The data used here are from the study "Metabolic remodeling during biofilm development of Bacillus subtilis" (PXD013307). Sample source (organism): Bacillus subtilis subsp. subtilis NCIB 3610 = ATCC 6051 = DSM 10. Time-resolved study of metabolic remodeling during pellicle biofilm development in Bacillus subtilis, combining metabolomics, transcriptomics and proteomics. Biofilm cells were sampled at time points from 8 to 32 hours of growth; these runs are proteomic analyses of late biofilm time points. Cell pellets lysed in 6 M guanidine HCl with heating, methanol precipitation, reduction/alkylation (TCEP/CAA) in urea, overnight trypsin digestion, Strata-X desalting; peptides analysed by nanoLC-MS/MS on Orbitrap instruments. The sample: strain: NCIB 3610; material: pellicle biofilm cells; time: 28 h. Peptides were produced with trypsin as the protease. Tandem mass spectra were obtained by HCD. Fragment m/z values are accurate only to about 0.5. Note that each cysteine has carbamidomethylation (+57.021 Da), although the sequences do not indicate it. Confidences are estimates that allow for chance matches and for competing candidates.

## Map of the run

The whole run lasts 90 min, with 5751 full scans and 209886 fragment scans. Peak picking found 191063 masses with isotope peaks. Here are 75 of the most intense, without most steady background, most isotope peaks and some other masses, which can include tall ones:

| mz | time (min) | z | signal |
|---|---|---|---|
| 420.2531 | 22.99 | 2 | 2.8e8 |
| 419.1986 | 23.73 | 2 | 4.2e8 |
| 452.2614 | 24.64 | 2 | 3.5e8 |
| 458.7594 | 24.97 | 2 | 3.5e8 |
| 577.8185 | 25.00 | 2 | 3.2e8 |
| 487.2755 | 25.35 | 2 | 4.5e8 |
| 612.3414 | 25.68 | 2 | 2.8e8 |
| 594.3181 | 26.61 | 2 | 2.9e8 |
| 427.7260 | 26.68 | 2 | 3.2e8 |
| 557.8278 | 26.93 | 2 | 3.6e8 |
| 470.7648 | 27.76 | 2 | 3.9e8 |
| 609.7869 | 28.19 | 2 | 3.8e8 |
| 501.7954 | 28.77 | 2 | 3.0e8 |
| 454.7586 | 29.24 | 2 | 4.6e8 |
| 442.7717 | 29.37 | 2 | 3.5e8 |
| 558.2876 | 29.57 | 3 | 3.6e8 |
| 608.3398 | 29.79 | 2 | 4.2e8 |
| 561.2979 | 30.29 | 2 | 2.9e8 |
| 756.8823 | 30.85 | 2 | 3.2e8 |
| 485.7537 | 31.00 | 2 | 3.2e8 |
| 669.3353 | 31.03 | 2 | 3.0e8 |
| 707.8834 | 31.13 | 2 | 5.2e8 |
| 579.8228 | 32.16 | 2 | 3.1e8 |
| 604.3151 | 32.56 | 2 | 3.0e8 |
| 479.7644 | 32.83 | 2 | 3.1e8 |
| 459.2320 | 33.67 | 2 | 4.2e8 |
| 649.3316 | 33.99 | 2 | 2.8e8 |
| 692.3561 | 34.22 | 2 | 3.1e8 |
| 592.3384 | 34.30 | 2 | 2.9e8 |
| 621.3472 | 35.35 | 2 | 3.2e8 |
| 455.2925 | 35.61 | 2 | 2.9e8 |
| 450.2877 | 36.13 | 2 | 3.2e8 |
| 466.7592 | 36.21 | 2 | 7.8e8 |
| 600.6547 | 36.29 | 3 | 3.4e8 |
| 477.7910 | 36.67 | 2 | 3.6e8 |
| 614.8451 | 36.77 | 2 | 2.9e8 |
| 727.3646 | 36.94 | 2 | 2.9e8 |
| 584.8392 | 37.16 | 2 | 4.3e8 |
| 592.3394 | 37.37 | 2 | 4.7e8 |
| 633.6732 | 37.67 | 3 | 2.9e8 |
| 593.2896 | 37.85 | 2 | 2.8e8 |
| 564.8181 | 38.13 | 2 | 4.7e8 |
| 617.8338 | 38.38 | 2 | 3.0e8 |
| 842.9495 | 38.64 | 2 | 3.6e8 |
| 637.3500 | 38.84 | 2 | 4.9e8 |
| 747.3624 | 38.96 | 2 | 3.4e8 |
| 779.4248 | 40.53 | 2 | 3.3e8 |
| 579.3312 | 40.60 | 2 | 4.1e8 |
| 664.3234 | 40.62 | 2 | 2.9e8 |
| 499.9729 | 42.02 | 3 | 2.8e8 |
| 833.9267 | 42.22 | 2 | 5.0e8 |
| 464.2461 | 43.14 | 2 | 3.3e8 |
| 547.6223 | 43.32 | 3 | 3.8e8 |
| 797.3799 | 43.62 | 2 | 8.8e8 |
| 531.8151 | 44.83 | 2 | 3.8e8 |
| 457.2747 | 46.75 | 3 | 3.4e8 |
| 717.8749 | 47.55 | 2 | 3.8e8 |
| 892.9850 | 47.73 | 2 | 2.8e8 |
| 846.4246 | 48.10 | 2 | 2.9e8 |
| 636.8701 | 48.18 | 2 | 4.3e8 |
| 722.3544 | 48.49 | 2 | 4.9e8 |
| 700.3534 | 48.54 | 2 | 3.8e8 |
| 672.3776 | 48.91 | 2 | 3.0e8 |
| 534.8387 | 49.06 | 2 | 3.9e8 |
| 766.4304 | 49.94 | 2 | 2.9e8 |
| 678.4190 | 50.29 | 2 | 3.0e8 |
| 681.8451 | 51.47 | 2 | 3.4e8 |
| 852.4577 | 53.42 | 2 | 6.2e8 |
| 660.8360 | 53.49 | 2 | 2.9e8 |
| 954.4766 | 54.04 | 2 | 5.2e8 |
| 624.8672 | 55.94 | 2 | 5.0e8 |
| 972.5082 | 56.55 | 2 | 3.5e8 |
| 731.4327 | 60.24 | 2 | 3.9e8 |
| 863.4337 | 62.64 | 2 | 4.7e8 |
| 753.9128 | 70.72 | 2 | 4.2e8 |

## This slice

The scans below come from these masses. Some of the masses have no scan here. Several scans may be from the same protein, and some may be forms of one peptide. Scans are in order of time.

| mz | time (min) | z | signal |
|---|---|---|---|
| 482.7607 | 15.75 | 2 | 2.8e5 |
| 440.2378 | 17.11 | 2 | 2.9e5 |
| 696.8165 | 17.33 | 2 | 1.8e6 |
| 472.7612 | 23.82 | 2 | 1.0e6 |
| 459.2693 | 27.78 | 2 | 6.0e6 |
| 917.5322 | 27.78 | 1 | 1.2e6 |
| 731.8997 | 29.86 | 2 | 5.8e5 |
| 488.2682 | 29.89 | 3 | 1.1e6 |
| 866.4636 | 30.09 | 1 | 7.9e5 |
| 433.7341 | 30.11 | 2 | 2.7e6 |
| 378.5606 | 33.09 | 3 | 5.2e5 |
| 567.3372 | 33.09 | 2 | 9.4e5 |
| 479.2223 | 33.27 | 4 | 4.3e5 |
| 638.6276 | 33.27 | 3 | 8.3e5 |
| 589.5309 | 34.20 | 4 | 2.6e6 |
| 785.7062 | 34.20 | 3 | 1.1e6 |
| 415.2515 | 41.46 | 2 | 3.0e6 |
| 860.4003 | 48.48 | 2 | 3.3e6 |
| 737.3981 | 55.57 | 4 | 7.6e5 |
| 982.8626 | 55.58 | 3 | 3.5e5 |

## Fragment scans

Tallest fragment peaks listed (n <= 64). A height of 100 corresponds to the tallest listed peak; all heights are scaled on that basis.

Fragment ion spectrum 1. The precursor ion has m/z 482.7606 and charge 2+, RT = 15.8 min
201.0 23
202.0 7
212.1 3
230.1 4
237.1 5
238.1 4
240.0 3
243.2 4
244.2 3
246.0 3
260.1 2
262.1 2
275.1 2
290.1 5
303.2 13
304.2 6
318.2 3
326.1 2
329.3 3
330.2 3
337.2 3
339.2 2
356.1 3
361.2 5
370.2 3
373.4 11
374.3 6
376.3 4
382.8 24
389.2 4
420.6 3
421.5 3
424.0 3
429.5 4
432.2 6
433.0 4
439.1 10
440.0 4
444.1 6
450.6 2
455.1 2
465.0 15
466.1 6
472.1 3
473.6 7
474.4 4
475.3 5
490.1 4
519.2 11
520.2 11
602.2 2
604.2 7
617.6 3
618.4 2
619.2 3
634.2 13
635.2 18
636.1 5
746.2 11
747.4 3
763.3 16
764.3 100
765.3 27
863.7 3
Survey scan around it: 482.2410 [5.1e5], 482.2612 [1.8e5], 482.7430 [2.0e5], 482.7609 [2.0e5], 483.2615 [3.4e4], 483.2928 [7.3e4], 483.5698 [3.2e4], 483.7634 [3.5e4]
Rank 1: TVCEVTKK
Estimated confidence: very strong
Protein: Uncharacterized protein YxjI (yxjI, P94352)
Assignments: y6 (764.3), y6 13C (765.3), y6^2 (382.8), b2 (201.0), y5^2 (303.2), y6-H2O (746.2), y5 (604.2), y4 (475.3), y3 (376.3), b4 (490.1), b4-H2O (472.1), y2 (275.1)

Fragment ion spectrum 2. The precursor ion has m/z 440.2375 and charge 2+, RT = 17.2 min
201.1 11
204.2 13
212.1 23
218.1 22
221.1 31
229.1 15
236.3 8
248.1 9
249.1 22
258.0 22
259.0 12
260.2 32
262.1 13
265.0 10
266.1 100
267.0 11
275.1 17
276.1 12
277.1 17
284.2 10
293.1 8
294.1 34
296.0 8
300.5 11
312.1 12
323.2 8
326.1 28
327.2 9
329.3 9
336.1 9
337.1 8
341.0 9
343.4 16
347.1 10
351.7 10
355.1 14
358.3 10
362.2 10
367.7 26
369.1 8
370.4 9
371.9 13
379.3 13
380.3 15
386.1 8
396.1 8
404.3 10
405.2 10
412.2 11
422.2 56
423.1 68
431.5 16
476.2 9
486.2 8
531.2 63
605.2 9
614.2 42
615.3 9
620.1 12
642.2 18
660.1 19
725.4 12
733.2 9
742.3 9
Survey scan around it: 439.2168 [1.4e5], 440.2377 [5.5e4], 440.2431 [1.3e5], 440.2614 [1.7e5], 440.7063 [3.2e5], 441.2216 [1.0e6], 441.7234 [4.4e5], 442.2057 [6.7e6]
Rank 1: HQPAADLK
Estimated confidence: strong
Protein: Transcriptional activator RocR (rocR, P38022)
Assignments: b2 (266.1), y6 (614.2), y2 (260.2), b2-NH3 (249.1), precursor-H2O^2 (431.5), b2-H2O (248.1), b7 (733.2), y6 13C (615.3), y7 (742.3)

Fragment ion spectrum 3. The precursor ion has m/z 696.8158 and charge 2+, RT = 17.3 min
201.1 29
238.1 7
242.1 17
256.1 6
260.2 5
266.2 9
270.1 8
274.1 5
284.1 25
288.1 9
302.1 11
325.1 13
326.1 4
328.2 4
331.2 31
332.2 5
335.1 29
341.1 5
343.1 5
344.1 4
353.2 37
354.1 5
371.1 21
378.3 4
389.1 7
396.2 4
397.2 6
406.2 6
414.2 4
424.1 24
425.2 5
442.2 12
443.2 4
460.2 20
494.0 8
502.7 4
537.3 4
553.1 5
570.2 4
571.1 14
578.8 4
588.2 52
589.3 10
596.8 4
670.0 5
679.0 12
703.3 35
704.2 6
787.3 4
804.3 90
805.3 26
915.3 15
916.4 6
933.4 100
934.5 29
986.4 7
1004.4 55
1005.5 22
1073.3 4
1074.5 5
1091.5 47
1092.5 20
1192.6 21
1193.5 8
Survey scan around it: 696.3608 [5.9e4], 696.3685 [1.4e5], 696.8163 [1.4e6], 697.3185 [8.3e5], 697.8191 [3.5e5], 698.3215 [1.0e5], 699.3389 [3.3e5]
Rank 1: EATSAETDQEGVR
Estimated confidence: very strong
Protein: 2-amino-4-hydroxy-6-hydroxymethyldihydropteridine pyrophosphokinase (folK, P29252)
Assignments: y8 (933.4), y7 (804.3), y9 (1004.4), y5 (588.2), y10 (1091.5), y6 (703.3), y3 (331.2), y8 13C (934.5), b2 (201.1), b8 (805.3), b3-H2O (284.1), y9 13C (1005.5), b4-H2O (371.1), y11 (1192.6), y10 13C (1092.5), b5 or y4 (460.2), b9-H2O or y8-H2O (915.3), b5-H2O or y4-H2O (442.2), b3 (302.1), y11 13C (1193.5), b4 (389.1), y9-H2O (986.4), y2-H2O (256.1), y6 13C (704.2), y11^2 (596.8), y9^2 (502.7)

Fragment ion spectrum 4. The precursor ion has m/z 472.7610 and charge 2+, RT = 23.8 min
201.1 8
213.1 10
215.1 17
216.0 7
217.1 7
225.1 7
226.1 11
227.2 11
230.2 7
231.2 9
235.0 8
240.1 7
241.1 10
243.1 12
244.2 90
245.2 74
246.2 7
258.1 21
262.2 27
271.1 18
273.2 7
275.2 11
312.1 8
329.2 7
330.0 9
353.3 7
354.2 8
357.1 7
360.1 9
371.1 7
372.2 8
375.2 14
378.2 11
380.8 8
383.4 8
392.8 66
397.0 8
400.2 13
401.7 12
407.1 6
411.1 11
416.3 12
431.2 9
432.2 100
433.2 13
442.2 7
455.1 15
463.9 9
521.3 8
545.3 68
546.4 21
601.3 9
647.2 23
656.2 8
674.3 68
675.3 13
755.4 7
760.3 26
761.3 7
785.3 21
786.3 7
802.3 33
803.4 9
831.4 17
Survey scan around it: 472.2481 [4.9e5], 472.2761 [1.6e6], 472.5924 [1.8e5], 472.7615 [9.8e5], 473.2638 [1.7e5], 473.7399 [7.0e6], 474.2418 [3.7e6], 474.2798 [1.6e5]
Rank 1: AAQELGISR
Estimated confidence: very strong
Protein: Transcriptional activator RocR (rocR, P38022)
Assignments: y4 (432.2), y6 (674.3), y5 (545.3), y7 (802.3), y2 (262.2), y5 13C (546.4), b3 (271.1), y3 (375.2), b4 (400.2), y6 13C (675.3), y4 13C (433.2), y7^2 (401.7), a3 (243.1), y7 13C (803.4), precursor-H2O^2 (463.9), y5^2 (273.2)

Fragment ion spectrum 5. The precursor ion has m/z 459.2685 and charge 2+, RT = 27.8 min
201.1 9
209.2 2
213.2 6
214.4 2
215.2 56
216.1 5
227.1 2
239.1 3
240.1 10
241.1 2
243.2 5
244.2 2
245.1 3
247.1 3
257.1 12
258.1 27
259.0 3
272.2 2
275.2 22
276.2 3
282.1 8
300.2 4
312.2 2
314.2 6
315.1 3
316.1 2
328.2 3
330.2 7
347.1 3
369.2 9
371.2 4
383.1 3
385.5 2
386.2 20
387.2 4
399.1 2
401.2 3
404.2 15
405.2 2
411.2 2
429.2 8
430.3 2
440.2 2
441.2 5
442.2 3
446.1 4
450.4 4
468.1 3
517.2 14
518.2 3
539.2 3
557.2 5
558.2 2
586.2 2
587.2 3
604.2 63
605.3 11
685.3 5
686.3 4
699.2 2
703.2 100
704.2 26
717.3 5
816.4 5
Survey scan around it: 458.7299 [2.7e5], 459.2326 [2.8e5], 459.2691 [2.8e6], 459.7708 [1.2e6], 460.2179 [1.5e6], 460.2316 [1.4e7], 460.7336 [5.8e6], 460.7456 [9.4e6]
Rank 1: TLVSIEQK
Estimated confidence: very strong
Protein: Uncharacterized protein YxjI (yxjI, P94352)
Assignments: y6 (703.2), y5 (604.2), b2 (215.2), y2-NH3 (258.1), y6 13C (704.2), y2 (275.2), y3-H2O (386.2), y3 (404.2), y4 (517.2), y2-H2O (257.1), y5 13C (605.3), b3 (314.2), y7 (816.4), y6-H2O (685.3), b4 (401.2), y4 13C (518.2), b4-H2O (383.1), y5-H2O (586.2), y3 13C (405.2)

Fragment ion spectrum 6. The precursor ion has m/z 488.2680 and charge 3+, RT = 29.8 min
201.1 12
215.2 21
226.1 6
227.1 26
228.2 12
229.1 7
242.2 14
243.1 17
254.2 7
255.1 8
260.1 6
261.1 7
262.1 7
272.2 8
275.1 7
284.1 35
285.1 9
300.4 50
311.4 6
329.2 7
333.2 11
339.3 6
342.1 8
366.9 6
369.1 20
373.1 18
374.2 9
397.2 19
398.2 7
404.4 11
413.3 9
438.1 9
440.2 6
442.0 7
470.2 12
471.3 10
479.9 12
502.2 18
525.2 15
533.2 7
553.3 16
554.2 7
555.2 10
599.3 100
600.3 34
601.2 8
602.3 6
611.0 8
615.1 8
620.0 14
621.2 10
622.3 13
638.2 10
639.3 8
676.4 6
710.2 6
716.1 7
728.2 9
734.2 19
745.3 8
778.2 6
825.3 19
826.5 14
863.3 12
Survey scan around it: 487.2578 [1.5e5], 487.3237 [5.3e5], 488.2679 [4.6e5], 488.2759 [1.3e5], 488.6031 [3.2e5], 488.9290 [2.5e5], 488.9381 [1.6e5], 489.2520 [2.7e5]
Rank 1: IKPADIPEPETPR
Estimated confidence: very strong
Protein: Transcriptional activator RocR (rocR, P38022)
Assignments: y5 (599.3), y5^2 (300.4), y5 13C (600.3), y7 (825.3), y4 (502.2), y3 (373.1), b5 (525.2), b2 (242.2), y8^2 (470.2), y7^2 (413.3), y6 (728.2), y2 (272.2), b3 (339.3)

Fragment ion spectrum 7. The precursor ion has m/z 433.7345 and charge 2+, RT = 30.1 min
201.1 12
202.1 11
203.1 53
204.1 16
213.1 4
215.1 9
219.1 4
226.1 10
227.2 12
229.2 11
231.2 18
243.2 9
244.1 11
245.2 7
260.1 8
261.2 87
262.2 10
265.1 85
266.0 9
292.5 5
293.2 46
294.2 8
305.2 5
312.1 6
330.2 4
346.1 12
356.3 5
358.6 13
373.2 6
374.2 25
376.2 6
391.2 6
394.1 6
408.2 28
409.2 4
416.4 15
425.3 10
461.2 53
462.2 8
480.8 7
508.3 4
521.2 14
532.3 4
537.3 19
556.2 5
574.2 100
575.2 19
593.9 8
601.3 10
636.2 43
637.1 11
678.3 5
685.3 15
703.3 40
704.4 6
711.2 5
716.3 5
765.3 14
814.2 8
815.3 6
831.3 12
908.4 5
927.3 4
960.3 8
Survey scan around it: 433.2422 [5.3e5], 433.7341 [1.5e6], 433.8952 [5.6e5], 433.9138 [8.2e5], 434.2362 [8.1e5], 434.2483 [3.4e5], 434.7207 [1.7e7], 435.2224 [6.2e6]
Rank 1: YEISIGGK
Estimated confidence: very strong
Protein: Uncharacterized protein YxjI (yxjI, P94352)
Assignments: y6 (574.2), y3 (261.2), a2 (265.1), y5 (461.2), b2 (293.2), y7 (703.3), y4 (374.2), y6 13C (575.2), y5^2 (231.2), y3-NH3 (244.1), y3-H2O (243.2), y5 13C (462.2), y7 13C (704.4), y6-H2O (556.2), y4-H2O (356.3)

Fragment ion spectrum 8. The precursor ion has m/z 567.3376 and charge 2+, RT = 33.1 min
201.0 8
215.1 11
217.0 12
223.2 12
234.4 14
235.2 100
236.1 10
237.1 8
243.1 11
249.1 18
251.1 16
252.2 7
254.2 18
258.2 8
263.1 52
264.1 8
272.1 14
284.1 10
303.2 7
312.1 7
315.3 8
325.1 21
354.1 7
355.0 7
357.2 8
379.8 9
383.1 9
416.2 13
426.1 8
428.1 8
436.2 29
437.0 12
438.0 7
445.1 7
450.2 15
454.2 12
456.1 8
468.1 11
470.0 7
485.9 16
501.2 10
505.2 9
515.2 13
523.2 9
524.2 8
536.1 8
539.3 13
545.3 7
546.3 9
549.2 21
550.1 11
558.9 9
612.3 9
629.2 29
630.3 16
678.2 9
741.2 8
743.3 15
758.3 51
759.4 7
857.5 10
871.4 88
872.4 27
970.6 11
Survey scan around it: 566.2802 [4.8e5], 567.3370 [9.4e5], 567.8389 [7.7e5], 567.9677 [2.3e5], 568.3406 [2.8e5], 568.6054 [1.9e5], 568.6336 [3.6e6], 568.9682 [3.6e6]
Rank 1: YVIENVLRK
Estimated confidence: very strong
Protein: Transcriptional activator RocR (rocR, P38022)
Assignments: a2 (235.2), y7 (871.4), b2 (263.1), y6 (758.3), y5 (629.2), y7^2 (436.2), y7 13C (872.4), y5 13C (630.3), y4 (515.2), y3 (416.2), y8 (970.6), y6^2 (379.8), y5-NH3 (612.3), b4 (505.2), y4^2 (258.2), y6-NH3 (741.2), y5^2 (315.3), y6 13C (759.4), y2 (303.2)

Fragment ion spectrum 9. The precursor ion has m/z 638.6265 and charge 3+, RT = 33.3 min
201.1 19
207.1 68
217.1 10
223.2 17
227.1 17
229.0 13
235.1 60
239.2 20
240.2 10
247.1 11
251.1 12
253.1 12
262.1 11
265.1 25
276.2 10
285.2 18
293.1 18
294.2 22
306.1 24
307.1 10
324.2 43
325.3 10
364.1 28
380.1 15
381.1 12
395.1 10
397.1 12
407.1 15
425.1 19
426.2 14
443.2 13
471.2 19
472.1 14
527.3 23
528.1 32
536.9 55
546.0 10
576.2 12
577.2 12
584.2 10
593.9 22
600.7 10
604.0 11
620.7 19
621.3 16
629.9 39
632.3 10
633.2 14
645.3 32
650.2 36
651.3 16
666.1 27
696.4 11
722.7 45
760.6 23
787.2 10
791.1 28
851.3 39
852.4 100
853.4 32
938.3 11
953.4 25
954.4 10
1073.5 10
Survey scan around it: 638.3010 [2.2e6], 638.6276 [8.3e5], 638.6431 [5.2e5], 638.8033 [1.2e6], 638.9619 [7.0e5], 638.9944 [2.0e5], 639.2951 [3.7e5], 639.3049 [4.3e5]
Rank 1: DAFHIYDRDEQETFK
Estimated confidence: strong
Protein: Uncharacterized protein YxjI (yxjI, P94352)
Assignments: y11^2 (722.7), y12^3 (528.1), y12^2 (791.1), y10^2 (666.1), a3 (306.1), b12^2 (760.6), y2 (294.2), b4 (471.2), y3 (395.1), b5 or y9^2 (584.2), y2-H2O (276.2)

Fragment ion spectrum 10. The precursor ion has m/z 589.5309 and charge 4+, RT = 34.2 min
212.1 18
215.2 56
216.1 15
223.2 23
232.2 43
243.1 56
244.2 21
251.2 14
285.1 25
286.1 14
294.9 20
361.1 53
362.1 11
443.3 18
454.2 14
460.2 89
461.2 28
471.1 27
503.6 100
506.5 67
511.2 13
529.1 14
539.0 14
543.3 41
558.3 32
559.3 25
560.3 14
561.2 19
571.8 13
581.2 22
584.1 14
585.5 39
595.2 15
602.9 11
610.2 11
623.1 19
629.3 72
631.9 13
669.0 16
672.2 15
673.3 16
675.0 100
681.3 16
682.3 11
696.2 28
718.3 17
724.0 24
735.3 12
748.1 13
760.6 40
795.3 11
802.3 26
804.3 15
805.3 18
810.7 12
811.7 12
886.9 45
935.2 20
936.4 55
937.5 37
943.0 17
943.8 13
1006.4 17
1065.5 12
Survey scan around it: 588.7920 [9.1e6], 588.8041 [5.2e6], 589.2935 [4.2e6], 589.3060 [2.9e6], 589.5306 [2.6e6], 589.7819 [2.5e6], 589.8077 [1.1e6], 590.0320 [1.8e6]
Against scan 9, this peptide measures about 441.24 Da heavier. Shared peaks include that scan's b4 and b12^2. Shifted by that mass, divided by the ion's charge: scan 9's y2 to 735.3 (y6 here), y11^2 to 943.0 (y15^2 here), y12^3 to 675.0 (y16^3 here).
Rank 1: DAFHIYDRDEQETFKVEGR
Estimated confidence: very strong
Protein: Uncharacterized protein YxjI (yxjI, P94352)
Assignments: y16^3 (675.0), y4 (460.2), y15^3 (629.3), y3 (361.1), y2 (232.2), b12^2 (760.6), b9-H2O^2 (558.3), y4 13C (461.2), b4 (471.1), y5^2 (294.9), y13^2 (805.3), y4-NH3 or a4 (443.3), y15^2 (943.0), b5 or b14-H2O^3 (584.1), b10^2 (631.9), y6 (735.3), b13^2 (810.7), y3 13C (362.1)

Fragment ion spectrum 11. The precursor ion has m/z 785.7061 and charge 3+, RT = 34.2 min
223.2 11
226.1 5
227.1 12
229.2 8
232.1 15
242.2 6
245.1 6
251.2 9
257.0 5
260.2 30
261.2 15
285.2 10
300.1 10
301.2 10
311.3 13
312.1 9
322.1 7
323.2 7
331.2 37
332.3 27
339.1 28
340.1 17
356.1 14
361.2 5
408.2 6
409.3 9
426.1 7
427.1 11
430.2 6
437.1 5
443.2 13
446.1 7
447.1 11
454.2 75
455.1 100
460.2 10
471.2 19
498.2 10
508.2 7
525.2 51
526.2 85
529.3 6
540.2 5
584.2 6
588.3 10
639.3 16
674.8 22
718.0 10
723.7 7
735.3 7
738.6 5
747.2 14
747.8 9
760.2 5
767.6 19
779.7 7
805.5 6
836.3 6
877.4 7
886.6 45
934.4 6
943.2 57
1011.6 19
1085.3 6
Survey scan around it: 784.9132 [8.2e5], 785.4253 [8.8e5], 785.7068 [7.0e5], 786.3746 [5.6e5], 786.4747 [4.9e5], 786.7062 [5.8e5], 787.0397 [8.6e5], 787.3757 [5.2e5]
The same neutral mass as scan 10, at another charge and at about the same time. Shared peaks include that scan's b4, b12^2, y2, y3, y4, y6, y15^2 and y16^3.
Rank 1: DAFHIYDRDEQETFKVEGR
Estimated confidence: very strong
Protein: Uncharacterized protein YxjI (yxjI, P94352)
Assignments: y15^2 (943.2), y14^2 (886.6), y16^3 (674.8), b4 (471.2), y16^2 (1011.6), y2 (232.1), b6 or y12^2 (747.2), y4-NH3 or a4 (443.2), y5 (588.3), y4 (460.2), y6 (735.3), y14-H2O^2 (877.4), b5 (584.2), y7 (836.3), b12^2 (760.2), y3 (361.2)

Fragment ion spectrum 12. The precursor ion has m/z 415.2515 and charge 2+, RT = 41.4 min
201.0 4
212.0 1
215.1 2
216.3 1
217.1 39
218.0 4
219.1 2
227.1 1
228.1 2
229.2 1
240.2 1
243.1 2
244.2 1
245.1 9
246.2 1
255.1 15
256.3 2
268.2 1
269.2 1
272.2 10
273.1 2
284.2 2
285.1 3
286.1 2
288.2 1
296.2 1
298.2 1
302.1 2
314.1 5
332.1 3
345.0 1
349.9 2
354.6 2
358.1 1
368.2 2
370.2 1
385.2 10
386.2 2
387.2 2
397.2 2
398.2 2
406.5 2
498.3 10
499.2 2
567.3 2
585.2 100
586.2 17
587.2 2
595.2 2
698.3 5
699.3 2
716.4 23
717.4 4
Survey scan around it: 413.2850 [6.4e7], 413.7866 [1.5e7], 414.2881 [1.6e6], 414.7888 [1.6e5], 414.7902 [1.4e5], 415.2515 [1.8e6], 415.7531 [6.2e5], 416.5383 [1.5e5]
Rank 1: LMSLLPR
Estimated confidence: very strong
Protein: Uncharacterized protein YxjI (yxjI, P94352)
Assignments: y5 (585.2), a2 (217.1), y6 (716.4), y5 13C (586.2), y2-NH3 (255.1), y3 (385.2), y2 (272.2), y4 (498.3), b2 (245.1), y6-H2O (698.3), b3-H2O (314.1), y6 13C (717.4), b3 (332.1), y3-NH3 (368.2), y5-H2O (567.3), y4 13C (499.2), y3 13C (386.2)

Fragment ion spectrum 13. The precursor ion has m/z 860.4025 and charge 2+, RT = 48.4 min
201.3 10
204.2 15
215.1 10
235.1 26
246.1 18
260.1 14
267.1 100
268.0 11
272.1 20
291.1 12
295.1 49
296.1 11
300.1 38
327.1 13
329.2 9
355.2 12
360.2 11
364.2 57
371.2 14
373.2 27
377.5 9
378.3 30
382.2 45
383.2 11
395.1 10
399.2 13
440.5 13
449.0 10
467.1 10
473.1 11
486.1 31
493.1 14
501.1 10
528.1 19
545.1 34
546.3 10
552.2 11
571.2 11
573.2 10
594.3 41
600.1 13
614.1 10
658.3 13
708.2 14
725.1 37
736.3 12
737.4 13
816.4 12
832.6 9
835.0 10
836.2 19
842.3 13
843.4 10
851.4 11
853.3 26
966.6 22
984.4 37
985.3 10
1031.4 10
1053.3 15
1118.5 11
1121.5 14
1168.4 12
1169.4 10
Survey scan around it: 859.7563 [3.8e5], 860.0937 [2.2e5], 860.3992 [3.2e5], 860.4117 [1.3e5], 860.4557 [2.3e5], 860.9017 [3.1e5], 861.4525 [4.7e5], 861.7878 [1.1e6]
Rank 1: FFSLGDSLQMTDSSGK
Estimated confidence: very strong
Protein: Uncharacterized protein YxjI (yxjI, P94352)
Assignments: a2 (267.1), b3-H2O (364.2), b2 (295.1), b3 (382.2), y6 (594.3), y7 (725.1), y4 (378.3), y8 (853.3), y9 (966.6), y2 (204.2), y10 (1053.3), y7-NH3 (708.2), y5 (493.1), b7-H2O (736.3), y11 (1168.4), y3 (291.1), b5 (552.2), y4-H2O (360.2), precursor-H2O^2 (851.4), b3 13C (383.2), y11 13C (1169.4)

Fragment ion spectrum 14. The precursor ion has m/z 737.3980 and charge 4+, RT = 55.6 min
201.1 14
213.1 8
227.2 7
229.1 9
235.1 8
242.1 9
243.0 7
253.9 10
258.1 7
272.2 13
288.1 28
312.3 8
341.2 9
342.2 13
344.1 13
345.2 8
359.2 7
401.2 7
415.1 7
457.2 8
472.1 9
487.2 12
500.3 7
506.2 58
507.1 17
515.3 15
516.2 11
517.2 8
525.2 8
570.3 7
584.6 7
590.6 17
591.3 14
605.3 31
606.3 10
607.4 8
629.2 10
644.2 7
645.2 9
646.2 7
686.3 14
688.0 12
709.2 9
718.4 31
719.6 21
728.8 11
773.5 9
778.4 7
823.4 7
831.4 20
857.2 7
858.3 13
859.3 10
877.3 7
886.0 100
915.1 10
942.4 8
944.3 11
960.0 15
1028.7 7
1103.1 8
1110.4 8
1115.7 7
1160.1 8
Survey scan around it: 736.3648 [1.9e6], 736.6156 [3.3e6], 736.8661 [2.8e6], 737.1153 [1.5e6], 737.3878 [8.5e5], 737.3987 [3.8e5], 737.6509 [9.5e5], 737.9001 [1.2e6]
Rank 1: TADLDILLFNRENIETEQLIVPHPR
Estimated confidence: very strong
Protein: 2-amino-4-hydroxy-6-hydroxymethyldihydropteridine pyrophosphokinase (folK, P29252)
Assignments: y4 (506.2), y5 (605.3), y6 (718.4), b3 (288.1), y7 (831.4), y4 13C (507.1), y2 (272.2), y4^2 (253.9), b6 (629.2), y5 13C (606.3), y13^2 or y19^3 (773.5), y19^2 (1160.1), y18^2 (1103.1), b4 (401.2)

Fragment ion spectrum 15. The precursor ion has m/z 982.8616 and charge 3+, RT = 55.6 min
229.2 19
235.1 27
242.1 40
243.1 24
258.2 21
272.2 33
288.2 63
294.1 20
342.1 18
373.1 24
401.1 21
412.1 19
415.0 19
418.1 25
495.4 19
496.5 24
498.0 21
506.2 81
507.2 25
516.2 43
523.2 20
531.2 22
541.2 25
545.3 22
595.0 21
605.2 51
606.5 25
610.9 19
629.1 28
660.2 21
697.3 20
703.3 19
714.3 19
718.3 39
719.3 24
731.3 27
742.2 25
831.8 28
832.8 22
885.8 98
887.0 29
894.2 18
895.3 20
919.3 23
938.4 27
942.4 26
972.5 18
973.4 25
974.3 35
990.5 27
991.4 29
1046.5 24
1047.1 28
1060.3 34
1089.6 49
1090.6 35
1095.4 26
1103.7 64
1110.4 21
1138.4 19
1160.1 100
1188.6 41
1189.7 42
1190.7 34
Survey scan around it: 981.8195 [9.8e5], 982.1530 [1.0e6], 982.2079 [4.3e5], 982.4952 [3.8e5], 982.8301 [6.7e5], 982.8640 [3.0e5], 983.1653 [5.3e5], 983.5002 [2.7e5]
The same neutral mass as scan 14, in a different charge state and at about the same time. The peaks in common include that scan's b3, b4, b6, y2, y4, y5, y6 and y19^2.
Rank 1: TADLDILLFNRENIETEQLIVPHPR
Estimated confidence: very strong
Protein: 2-amino-4-hydroxy-6-hydroxymethyldihydropteridine pyrophosphokinase (folK, P29252)
Assignments: y19^2 (1160.1), y4 (506.2), b3 (288.2), y5 (605.2), b5 (516.2), y10 (1189.7), y6 (718.3), y10 13C (1190.7), y2 (272.2), b6 (629.1), y16^2 (973.4), y4 13C (507.2), b7 (742.2), y17^2 (1046.5), y6 13C (719.3), b4 (401.1), a7 (714.3)

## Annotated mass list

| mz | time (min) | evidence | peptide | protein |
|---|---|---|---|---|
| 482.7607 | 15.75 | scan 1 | TVCEVTKK | yxjI |
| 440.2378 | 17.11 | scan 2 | HQPAADLK | rocR |
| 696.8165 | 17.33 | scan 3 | EATSAETDQEGVR | folK |
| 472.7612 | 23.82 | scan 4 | AAQELGISR | rocR |
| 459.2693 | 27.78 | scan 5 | TLVSIEQK | yxjI |
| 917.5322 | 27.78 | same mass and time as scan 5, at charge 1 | TLVSIEQK | yxjI |
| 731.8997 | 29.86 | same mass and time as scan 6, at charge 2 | IKPADIPEPETPR | rocR |
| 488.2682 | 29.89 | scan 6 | IKPADIPEPETPR | rocR |
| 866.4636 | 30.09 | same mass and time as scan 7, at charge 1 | YEISIGGK | yxjI |
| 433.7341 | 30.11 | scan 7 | YEISIGGK | yxjI |
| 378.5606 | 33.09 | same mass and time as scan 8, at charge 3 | YVIENVLRK | rocR |
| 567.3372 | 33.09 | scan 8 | YVIENVLRK | rocR |
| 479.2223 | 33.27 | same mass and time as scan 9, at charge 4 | DAFHIYDRDEQETFK | yxjI |
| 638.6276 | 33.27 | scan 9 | DAFHIYDRDEQETFK | yxjI |
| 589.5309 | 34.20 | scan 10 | DAFHIYDRDEQETFKVEGR | yxjI |
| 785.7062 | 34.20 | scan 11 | DAFHIYDRDEQETFKVEGR | yxjI |
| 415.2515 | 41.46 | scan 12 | LMSLLPR | yxjI |
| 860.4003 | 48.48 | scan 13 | FFSLGDSLQMTDSSGK | yxjI |
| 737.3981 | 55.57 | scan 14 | TADLDILLFNRENIETEQLIVPHPR | folK |
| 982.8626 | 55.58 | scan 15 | TADLDILLFNRENIETEQLIVPHPR | folK |

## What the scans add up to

- Scans 1, 5, 7, 9, 10, 11, 12 and 13: 7 peptides of Uncharacterized protein YxjI (yxjI, P94352). These scans cover residues 15-80 of its 162 residues.
- Scans 2, 4, 6 and 8: 4 peptides of Transcriptional activator RocR (rocR, P38022). These scans cover residues 392-412, 421-429 and 437-445 of its 461 residues.
- Scans 3, 14 and 15: 2 peptides of 2-amino-4-hydroxy-6-hydroxymethyldihydropteridine pyrophosphokinase (folK, P29252). These scans cover residues 94-118 and 139-151 of its 167 residues.